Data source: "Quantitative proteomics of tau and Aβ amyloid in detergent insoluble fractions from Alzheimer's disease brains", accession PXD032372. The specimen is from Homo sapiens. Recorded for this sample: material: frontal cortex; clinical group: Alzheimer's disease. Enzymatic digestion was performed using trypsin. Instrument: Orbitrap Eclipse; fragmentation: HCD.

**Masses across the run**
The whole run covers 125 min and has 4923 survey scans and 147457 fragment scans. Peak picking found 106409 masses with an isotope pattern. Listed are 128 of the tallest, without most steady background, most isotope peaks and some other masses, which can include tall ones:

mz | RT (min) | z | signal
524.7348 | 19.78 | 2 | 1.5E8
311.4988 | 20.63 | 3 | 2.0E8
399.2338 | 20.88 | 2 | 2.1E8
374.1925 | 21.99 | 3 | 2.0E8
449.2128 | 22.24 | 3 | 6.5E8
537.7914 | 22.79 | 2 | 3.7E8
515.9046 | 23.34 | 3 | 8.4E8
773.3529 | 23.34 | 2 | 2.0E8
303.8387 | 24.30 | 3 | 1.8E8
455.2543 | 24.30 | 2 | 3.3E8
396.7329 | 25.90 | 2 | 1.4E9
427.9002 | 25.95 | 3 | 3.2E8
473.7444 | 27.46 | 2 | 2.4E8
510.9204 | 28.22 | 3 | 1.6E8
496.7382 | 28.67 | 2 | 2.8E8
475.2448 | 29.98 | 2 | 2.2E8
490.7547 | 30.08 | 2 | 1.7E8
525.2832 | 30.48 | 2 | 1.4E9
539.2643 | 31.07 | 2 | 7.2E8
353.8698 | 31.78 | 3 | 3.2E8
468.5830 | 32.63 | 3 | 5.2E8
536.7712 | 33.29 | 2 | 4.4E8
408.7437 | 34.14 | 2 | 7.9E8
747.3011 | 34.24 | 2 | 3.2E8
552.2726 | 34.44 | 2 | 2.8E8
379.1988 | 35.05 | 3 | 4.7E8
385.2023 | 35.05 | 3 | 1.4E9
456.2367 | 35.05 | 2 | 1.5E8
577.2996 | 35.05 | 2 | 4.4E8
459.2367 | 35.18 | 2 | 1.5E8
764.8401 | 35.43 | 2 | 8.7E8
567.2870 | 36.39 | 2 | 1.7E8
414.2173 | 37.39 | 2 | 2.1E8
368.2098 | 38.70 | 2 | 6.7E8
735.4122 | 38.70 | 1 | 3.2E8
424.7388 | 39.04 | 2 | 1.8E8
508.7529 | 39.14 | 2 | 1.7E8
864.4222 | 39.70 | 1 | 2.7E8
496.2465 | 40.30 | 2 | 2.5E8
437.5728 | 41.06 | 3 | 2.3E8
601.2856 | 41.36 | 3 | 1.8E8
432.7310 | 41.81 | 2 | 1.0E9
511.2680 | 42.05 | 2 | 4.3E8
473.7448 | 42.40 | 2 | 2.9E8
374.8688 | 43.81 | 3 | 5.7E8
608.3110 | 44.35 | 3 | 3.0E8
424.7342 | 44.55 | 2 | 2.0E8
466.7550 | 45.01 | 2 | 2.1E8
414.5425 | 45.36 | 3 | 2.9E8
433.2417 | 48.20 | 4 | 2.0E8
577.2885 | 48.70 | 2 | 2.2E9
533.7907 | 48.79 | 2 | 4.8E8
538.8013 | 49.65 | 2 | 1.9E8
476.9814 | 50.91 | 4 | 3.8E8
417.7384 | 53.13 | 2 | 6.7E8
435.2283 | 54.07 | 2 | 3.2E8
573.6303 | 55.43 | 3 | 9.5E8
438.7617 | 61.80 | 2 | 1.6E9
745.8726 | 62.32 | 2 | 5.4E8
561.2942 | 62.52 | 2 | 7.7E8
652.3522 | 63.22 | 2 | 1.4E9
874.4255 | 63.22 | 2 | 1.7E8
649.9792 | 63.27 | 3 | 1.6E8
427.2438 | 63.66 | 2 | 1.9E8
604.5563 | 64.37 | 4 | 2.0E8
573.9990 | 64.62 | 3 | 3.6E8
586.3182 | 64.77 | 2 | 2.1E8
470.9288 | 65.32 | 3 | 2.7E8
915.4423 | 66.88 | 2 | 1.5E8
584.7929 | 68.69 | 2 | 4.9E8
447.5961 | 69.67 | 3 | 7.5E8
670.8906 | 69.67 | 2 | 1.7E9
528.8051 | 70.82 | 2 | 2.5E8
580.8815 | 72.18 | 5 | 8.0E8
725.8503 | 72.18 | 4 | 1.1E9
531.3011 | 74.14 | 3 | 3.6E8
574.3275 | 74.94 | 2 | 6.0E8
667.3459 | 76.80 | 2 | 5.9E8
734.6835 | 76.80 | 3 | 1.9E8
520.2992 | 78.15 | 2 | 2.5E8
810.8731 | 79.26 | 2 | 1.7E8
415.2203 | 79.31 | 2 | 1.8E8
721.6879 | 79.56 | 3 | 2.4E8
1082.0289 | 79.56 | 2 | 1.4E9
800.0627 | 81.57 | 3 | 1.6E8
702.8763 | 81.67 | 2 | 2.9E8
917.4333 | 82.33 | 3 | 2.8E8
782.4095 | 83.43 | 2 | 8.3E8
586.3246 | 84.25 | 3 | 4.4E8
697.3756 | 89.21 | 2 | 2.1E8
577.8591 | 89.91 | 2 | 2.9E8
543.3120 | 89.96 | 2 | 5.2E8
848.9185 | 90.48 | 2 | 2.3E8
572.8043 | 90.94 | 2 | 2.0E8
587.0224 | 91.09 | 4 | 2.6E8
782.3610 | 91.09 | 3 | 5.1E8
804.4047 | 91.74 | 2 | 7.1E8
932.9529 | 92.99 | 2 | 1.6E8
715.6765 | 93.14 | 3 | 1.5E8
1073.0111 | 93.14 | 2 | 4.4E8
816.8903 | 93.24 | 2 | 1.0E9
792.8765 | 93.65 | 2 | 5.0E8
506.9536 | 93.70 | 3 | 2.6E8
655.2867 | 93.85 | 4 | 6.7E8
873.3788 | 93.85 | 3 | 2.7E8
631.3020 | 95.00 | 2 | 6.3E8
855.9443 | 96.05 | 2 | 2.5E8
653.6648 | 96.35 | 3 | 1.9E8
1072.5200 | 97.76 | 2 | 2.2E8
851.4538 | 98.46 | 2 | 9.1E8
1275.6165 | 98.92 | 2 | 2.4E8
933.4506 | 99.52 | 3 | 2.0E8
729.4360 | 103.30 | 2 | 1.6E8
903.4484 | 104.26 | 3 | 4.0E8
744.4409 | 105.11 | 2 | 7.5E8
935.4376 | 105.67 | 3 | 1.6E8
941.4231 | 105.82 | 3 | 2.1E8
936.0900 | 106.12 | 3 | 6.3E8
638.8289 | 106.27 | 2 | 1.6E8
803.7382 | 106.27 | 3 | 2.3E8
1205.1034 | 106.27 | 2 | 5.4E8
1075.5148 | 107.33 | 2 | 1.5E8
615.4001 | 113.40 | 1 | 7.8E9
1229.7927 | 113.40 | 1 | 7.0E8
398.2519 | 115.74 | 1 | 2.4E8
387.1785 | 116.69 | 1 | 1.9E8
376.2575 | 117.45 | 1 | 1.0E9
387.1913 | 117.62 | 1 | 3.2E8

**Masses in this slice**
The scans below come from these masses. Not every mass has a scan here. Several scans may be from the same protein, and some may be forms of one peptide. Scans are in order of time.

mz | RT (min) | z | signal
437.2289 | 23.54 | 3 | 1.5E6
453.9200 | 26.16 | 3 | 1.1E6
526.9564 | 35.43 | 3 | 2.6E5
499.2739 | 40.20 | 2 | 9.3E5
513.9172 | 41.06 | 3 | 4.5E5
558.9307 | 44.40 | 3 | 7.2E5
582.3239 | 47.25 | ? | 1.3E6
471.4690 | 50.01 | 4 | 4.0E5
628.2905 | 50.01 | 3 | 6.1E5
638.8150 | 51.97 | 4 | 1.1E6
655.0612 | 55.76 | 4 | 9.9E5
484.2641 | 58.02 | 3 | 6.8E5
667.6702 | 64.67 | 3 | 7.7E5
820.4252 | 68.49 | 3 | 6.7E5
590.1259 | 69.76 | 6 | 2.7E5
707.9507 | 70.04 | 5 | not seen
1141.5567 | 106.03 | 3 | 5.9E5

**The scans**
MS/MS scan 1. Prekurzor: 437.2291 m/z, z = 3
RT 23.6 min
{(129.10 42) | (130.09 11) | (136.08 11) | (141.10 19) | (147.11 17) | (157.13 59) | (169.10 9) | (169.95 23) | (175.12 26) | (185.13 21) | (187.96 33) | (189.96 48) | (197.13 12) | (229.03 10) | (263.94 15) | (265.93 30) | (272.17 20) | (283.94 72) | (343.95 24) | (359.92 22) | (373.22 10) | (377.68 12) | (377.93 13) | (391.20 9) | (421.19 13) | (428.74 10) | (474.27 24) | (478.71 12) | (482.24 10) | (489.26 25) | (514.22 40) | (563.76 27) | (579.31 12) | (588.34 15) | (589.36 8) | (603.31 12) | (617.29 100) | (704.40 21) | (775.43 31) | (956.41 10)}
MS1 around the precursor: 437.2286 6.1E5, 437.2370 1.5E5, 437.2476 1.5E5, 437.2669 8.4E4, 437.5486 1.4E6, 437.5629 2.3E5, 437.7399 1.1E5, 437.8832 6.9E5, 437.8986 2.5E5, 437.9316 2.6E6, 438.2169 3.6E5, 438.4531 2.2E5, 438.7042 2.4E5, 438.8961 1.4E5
Peptide candidates:
  KC(+57.02)SVMFIATPR (60%)
  anything else (40%)
Identified fragments:
175.12: y1
272.17: y2
373.22: y3
704.40: y6

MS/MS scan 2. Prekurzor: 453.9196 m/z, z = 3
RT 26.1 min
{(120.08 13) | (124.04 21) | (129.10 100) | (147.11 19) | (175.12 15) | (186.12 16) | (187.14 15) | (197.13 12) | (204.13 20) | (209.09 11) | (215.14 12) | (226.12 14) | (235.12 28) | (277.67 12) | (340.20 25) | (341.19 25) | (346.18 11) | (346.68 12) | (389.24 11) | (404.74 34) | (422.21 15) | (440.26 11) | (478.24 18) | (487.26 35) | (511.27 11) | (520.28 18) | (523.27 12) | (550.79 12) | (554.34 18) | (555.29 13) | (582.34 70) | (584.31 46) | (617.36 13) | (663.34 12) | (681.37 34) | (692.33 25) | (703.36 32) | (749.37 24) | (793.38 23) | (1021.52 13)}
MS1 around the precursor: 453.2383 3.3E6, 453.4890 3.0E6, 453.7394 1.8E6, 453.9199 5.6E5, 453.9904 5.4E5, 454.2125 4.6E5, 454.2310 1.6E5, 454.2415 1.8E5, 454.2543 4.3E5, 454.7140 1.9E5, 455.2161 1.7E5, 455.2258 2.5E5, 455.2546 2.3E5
Peptide candidates:
  TNRPLPPPPSQR (90%)
Identified fragments:
175.12: y1
487.26: y4
584.31: y5
681.37: y6
341.19: y6 2+
582.34: b5
340.20: b6 2+
520.28: b10-H2O 2+
554.34: a5

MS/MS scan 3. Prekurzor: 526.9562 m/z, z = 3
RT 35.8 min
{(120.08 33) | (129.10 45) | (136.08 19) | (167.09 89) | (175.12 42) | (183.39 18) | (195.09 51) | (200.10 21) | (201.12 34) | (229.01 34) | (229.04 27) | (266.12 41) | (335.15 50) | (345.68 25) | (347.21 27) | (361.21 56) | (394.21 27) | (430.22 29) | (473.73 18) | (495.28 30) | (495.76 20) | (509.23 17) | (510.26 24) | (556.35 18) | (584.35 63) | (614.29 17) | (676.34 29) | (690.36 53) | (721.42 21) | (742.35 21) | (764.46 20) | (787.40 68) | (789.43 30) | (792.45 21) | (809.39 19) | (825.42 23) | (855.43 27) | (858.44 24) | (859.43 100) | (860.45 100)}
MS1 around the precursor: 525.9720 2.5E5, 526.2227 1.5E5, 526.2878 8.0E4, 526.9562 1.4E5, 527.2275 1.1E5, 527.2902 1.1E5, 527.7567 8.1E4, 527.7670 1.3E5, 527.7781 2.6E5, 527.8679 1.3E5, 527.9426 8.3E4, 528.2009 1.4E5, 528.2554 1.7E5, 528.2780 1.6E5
Peptide candidates:
  RVQSLHAPPSSMIR (90%)
Identified fragments:
175.12: y1
690.36: y6
345.68: y6 2+
787.40: y7
394.21: y7 2+
858.44: y8
584.35: b5
361.21: b6 2+
792.45: b7
120.08: b2-NH3 2+
764.46: a7

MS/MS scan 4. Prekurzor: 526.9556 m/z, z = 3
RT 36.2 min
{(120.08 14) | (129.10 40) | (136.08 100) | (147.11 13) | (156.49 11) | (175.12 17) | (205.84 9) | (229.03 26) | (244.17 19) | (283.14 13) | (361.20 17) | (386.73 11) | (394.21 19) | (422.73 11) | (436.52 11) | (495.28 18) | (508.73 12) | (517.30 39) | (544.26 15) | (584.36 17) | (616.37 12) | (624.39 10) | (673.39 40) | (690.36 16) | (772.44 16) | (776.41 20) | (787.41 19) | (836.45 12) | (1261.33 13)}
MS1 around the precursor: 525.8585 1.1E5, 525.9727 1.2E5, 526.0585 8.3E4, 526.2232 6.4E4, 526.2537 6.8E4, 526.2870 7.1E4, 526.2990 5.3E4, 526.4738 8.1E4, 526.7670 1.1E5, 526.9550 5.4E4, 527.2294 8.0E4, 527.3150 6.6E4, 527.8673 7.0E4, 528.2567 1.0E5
The same precursor as scan 3 and at about the same time. Shared peaks include that scan's b5, b6 2+, y1, y6, y7 and y7 2+.
Peptide candidates:
  RVQSLHAPPSSMIR (90%)
Identified fragments:
175.12: y1
690.36: y6
787.41: y7
394.21: y7 2+
584.36: b5
361.20: b6 2+
120.08: b2-NH3 2+

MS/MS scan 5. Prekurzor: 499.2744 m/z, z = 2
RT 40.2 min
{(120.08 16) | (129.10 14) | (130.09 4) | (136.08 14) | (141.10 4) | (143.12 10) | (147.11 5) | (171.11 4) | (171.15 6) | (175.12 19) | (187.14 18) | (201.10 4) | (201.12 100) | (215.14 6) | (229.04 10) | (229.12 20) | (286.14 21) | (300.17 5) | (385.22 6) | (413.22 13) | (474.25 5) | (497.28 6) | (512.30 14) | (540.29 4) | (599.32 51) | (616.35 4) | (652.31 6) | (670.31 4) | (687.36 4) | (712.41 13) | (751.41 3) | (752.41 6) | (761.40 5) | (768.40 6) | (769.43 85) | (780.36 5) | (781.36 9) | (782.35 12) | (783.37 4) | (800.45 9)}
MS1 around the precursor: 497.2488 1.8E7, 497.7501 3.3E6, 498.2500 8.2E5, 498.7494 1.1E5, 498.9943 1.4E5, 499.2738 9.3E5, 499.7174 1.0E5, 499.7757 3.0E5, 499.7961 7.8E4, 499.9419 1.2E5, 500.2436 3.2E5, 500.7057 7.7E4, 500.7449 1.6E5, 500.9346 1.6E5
Peptide candidates:
  DIGLSVTHR (99%)
Identified fragments:
175.12: y1
413.22: y3
512.30: y4
599.32: y5
300.17: y5 2+
712.41: y6
769.43: y7
385.22: y7 2+
229.12: b2
286.14: b3
751.41: y7-H2O
752.41: y7-NH3
201.12: a2
143.12: internal-IG-CO
171.11: internal-IG

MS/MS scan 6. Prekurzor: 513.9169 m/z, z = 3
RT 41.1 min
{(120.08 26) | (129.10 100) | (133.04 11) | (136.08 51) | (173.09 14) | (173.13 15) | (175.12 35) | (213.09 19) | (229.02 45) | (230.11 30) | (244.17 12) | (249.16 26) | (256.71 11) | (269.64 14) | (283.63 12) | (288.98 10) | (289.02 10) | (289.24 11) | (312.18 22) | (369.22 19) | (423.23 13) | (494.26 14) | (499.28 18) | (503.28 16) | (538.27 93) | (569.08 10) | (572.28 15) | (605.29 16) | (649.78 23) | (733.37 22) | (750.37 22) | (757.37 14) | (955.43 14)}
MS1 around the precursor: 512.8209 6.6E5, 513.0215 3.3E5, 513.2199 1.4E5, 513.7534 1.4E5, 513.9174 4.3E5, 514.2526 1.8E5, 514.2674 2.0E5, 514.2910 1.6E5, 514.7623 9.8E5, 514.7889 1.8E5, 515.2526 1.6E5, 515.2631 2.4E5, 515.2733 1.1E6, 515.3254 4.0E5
Peptide candidates:
  KLPDMGC(+57.02)SLPEHR (90%)
Identified fragments:
175.12: y1
312.18: y2
538.27: y4
269.64: y4 2+
955.43: y8
649.78: y11 2+
133.04: immonium C(cam)

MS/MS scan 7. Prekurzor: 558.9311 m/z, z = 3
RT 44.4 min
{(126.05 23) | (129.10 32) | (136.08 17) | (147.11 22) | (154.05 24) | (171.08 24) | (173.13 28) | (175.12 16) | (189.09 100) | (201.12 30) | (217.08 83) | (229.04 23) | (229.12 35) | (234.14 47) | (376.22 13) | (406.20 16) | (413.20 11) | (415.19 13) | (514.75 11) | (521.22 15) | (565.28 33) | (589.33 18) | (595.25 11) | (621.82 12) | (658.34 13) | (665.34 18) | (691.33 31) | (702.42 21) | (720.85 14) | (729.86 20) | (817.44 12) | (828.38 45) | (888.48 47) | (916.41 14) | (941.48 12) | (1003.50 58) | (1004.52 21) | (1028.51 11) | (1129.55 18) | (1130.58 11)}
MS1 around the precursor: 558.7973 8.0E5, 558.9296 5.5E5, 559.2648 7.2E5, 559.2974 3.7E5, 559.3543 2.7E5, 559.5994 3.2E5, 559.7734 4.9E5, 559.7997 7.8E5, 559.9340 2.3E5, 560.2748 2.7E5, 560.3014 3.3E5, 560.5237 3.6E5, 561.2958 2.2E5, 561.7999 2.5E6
Peptide candidates:
  SEESLTSLHAVDGDSK (99%)
Identified fragments:
147.11: y1
234.14: y2
406.20: y4
521.22: y5
691.33: y7
828.38: y8
941.48: y9
1028.51: y10
514.75: y10 2+
1129.55: y11
565.28: y11 2+
621.82: y12 2+
665.34: y13 2+
729.86: y14 2+
217.08: b2
129.10: y1-H2O
720.85: y14-H2O 2+
189.09: a2
173.13: internal-SL-CO
201.12: internal-SL

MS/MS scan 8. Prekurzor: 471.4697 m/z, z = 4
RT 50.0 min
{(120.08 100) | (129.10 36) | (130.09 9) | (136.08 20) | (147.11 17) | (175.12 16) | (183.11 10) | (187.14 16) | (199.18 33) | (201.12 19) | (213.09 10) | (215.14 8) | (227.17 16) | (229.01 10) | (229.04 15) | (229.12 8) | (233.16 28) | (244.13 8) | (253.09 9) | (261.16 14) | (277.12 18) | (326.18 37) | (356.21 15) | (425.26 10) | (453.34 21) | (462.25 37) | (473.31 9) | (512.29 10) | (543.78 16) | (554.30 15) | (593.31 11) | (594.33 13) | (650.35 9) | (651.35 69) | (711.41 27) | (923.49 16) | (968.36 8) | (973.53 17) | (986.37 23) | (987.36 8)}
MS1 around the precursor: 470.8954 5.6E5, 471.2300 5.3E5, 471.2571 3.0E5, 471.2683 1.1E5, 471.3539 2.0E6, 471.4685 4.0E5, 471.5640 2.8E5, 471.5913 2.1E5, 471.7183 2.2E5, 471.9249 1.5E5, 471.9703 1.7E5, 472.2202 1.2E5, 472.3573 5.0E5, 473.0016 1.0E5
Peptide candidates:
  SSVHSEEDDFVPELHR (90%)
Identified fragments:
175.12: y1
425.26: y3
554.30: y4
651.35: y5
326.18: y5 2+
986.37: b9
968.36: b9-H2O
120.08: immonium F

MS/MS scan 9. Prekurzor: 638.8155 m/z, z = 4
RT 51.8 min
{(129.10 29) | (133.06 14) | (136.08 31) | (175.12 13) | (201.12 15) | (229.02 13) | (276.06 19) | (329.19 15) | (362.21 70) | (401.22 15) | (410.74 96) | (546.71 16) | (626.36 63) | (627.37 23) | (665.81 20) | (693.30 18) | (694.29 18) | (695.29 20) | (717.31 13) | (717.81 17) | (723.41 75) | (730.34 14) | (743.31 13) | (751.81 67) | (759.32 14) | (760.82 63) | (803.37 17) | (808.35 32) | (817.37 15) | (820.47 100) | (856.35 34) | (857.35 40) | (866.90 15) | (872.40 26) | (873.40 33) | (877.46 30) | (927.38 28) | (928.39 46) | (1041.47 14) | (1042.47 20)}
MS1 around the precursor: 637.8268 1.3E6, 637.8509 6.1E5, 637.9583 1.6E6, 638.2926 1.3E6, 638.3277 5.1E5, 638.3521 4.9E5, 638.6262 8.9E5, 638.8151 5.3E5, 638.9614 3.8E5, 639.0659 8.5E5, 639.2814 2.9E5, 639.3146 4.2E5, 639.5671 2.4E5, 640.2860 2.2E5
Peptide candidates:
  DC(+57.02)YKEEEHLTQSIVPPPKPER (90%)
Identified fragments:
175.12: y1
401.22: y3
626.36: y5
723.41: y6
362.21: y6 2+
820.47: y7
410.74: y7 2+
276.06: b2
717.31: b11 2+
760.82: b12 2+
817.37: b13 2+
866.90: b14 2+
751.81: b12-H2O 2+
808.35: b13-H2O 2+
201.12: internal-SI
136.08: immonium Y
717.81: b11 2+ iso1

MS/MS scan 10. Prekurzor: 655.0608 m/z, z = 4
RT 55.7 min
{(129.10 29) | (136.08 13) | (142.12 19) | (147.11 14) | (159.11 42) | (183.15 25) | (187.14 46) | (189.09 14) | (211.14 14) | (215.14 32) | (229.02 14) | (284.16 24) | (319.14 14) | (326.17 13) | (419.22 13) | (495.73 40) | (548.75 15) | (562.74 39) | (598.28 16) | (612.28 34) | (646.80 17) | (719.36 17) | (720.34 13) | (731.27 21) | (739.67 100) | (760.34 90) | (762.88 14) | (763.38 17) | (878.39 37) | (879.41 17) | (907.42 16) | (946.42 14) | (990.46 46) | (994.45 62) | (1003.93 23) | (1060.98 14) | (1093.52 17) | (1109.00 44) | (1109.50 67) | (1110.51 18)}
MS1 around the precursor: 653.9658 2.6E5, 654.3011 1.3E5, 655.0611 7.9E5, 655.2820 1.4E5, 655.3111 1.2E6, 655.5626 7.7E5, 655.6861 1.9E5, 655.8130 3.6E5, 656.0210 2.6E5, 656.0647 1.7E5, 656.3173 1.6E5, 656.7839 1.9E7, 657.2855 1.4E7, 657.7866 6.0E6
Peptide candidates:
  ITSVPLDSEKSDDHVSFPEDQSGK (90%)
Identified fragments:
147.11: y1
419.22: y4
760.34: y7
907.42: y8
994.45: y9
1093.52: y10
946.42: y17 2+
1003.93: y18 2+
1109.00: y20 2+
739.67: y20 3+
215.14: b2
129.10: y1-H2O
284.16: b3-H2O
187.14: a2
183.15: internal-PL-CO
189.09: internal-TS
211.14: internal-PL
326.17: internal-PLD
1109.50: y20 2+ iso1

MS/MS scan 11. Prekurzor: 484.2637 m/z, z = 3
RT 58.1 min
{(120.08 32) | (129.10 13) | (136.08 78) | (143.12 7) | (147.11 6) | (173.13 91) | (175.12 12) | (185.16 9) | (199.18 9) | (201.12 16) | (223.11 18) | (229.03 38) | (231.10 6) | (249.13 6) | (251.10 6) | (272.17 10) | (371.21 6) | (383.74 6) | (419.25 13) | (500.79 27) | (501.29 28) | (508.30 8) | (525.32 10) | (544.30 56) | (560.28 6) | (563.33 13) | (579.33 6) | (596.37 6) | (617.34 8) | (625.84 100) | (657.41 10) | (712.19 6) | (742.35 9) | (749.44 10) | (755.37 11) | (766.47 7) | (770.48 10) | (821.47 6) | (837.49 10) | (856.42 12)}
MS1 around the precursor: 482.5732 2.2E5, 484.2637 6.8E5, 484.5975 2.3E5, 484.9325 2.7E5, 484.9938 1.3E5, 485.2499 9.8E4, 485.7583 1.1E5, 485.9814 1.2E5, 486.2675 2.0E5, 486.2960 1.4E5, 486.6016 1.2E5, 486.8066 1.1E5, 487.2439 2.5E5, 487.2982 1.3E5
Peptide candidates:
  SLYSYAGLAPRPR (99%)
Identified fragments:
175.12: y1
272.17: y2
525.32: y4
596.37: y5
766.47: y7
383.74: y7 2+
837.49: y8
419.25: y8 2+
500.79: y9 2+
544.30: y10 2+
625.84: y11 2+
201.12: b2
742.35: b7
508.30: y4-NH3
579.33: y5-NH3
749.44: y7-NH3
173.13: a2
223.11: internal-YS-CO
251.10: internal-YS
136.08: immonium Y
501.29: y9 2+ iso1

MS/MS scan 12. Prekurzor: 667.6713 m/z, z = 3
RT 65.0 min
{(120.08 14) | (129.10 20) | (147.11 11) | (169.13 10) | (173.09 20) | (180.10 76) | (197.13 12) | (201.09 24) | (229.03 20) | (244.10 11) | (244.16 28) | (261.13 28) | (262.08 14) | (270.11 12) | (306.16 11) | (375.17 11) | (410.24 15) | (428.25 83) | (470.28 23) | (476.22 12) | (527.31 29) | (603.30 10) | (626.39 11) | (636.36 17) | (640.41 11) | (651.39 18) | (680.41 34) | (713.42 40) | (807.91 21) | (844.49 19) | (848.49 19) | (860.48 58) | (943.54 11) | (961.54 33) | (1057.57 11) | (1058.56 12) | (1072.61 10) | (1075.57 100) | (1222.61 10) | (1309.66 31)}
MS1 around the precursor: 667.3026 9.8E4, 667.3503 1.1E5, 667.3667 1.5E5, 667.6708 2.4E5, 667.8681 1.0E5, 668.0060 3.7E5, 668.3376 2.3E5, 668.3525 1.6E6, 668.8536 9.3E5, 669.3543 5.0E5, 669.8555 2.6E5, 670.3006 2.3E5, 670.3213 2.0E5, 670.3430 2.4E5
Peptide candidates:
  AESVPAHPC(+57.02)GFPAPLPPTR (90%)
Identified fragments:
470.28: y4
680.41: y6
848.49: y8
1309.66: y12
807.91: y15 2+
201.09: b2
270.11: b3-H2O
173.09: a2
306.16: internal-PAH
120.08: immonium F
Probably co-isolated: IM(+15.99)NTFSVVPSPK (2+), giving y1 147.11, y2 244.16, b2 261.13, b3 375.17, y4 428.25, b4 476.22, y5 527.31, y6 626.39, y7 713.42, y8 860.48, y9 961.54, y10 1075.57, y11 1222.61

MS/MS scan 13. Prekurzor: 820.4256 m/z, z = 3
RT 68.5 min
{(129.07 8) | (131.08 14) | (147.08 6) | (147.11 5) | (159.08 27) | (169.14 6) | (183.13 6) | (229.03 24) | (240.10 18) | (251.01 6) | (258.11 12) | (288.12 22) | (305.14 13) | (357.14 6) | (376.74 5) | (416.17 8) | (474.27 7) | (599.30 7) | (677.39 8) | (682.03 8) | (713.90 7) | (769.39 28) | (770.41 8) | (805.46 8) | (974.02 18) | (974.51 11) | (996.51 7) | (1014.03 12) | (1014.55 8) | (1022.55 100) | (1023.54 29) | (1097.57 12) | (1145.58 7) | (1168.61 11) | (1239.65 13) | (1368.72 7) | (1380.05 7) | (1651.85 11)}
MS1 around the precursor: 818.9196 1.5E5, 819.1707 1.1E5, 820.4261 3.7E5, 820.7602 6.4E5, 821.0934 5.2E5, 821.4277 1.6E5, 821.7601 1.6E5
Peptide candidates:
  SAEQPPVVGQVQAATNIGLNNSHK (99%)
Identified fragments:
147.11: y1
599.30: y5
769.39: y7
996.51: y9
1097.57: y10
1168.61: y11
1239.65: y12
1651.85: y16
974.02: y19 2+
1022.55: y20 2+
159.08: b2
288.12: b3
416.17: b4
1014.03: y20-NH3 2+
131.08: a2
240.10: internal-EQ-H2O
258.11: internal-EQ

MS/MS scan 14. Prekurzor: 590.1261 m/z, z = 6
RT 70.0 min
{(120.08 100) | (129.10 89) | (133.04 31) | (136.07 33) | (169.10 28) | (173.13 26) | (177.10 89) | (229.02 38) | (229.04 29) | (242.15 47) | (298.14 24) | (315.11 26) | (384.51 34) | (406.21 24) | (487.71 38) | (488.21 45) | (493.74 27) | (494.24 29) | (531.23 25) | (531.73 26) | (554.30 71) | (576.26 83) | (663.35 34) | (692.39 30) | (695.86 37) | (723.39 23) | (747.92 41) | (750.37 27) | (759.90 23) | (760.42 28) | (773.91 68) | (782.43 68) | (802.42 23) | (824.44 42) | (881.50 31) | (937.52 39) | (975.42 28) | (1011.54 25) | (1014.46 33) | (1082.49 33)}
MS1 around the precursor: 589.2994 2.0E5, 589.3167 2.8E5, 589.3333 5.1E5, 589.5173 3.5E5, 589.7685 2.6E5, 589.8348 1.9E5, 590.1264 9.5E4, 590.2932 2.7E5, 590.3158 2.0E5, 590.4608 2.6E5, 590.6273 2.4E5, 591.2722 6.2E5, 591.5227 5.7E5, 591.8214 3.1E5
Peptide candidates:
  LRHEFDSEHVPDLTKEPYVQDIHSVGSLC(+57.02)K (60%)
  anything else (40%)
Identified fragments:
663.35: y6
750.37: y7
1014.46: b8
576.26: b9 2+
384.51: b9 3+
129.10: y1-H2O
494.24: internal-QDIH
120.08: immonium F
133.04: immonium C(cam)
136.07: immonium Y

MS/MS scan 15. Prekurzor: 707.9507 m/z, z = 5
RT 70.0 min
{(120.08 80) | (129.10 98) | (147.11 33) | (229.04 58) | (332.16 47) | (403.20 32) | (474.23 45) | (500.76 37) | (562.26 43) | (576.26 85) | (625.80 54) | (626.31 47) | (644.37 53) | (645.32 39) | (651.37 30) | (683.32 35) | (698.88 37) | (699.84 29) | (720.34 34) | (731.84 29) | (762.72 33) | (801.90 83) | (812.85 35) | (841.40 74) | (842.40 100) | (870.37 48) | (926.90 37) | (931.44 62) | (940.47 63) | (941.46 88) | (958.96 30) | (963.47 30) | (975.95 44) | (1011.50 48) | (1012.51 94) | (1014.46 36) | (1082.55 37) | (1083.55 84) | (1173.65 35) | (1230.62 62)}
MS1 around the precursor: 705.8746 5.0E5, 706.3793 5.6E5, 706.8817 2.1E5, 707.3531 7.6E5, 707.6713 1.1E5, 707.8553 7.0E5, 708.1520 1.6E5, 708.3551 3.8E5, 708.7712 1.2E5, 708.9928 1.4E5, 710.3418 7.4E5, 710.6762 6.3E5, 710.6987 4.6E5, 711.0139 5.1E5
Peptide candidates:
  LRHEFDSEHVPDLTKEPYVQDIHSVGSLC(+57.02)K (60%)
  anything else (40%)
Identified fragments:
147.11: y1
500.76: y9 2+
801.90: y14 2+
762.72: y20 3+
1014.46: b8
576.26: b9 2+
625.80: b10 2+
731.84: b12 2+
645.32: b16 3+
129.10: y1-H2O
403.20: y3-NH3
958.96: b16-NH3 2+
120.08: immonium F
Probably co-isolated: SPFAAVTDYSVTR (2+), giving b3 332.16, b5 474.23, y7 841.40, y8 940.47, y9 1011.50, y10 1082.55

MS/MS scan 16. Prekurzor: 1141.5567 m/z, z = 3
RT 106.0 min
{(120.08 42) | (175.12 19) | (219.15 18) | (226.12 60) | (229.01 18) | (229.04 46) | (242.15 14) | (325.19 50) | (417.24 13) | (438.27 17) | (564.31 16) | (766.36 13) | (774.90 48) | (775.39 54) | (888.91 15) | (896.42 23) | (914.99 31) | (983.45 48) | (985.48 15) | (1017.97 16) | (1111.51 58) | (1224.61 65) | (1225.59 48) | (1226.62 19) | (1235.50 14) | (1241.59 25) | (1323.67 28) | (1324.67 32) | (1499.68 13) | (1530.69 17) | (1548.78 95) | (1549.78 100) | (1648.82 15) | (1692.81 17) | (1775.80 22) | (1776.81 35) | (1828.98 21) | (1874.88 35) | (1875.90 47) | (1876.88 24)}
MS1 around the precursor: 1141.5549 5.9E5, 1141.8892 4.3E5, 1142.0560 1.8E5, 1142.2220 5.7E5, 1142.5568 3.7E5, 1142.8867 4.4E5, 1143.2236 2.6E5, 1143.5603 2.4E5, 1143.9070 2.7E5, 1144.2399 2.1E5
Peptide candidates:
  VFGC(+57.02)DLGEHLLNSGFEVPQVLQSC(+57.02)TAFIER (90%)
Identified fragments:
175.12: y1
417.24: y3
564.31: y4
896.42: y7
983.45: y8
1111.51: y9
1224.61: y10
1323.67: y11
1548.78: y13
774.90: y13 2+
1241.59: b11
1499.68: b14
1775.80: b16
1874.88: b17
219.15: a2
226.12: internal-PQ
242.15: internal-LQ
325.19: internal-VPQ
438.27: internal-PQVL
120.08: immonium F
1324.67: y11 iso1
1549.78: y13 iso1
1776.81: b16 iso1

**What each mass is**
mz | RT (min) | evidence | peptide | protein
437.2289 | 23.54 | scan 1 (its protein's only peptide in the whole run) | KC(+57.02)SVMFIATPR (uncertain) | MROH7, if the peptide is right (rests on one peptide)
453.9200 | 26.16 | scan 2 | TNRPLPPPPSQR | ARHGAP32
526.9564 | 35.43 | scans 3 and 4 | RVQSLHAPPSSMIR | ARHGAP32
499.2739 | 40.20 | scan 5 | DIGLSVTHR | KSR1
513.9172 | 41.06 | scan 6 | KLPDMGC(+57.02)SLPEHR | ARHGAP32
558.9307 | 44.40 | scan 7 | SEESLTSLHAVDGDSK | ARHGAP32
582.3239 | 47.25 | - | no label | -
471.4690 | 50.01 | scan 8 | SSVHSEEDDFVPELHR | ARHGAP32
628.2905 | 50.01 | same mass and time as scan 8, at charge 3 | SSVHSEEDDFVPELHR | ARHGAP32
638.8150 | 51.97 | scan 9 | DC(+57.02)YKEEEHLTQSIVPPPKPER | ARHGAP32
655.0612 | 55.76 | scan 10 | ITSVPLDSEKSDDHVSFPEDQSGK | ARHGAP32
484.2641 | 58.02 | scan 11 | SLYSYAGLAPRPR | ARHGAP32
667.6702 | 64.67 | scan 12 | AESVPAHPC(+57.02)GFPAPLPPTR | ARHGAP32
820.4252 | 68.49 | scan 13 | SAEQPPVVGQVQAATNIGLNNSHK | ARHGAP32
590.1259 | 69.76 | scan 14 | LRHEFDSEHVPDLTKEPYVQDIHSVGSLC(+57.02)K (uncertain) | ARHGAP32, if the peptide is right
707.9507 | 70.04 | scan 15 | LRHEFDSEHVPDLTKEPYVQDIHSVGSLC(+57.02)K (uncertain) | ARHGAP32, if the peptide is right
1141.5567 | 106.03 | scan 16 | VFGC(+57.02)DLGEHLLNSGFEVPQVLQSC(+57.02)TAFIER | ARHGAP32

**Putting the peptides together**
- Scans 2, 3, 4, 6, 7, 8, 9, 10, 11, 12, 13 and 16: 11 peptides of Rho GTPase-activating protein 32 (ARHGAP32, A7KAX9). These scans cover residues 43-58, 369-398, 706-721, 1166-1189, 1302-1337, 1399-1417, 1582-1595, 1700-1712, 1866-1878 and 1965-1985 of its 2087 residues. Scans 14 and 15 may belong here too.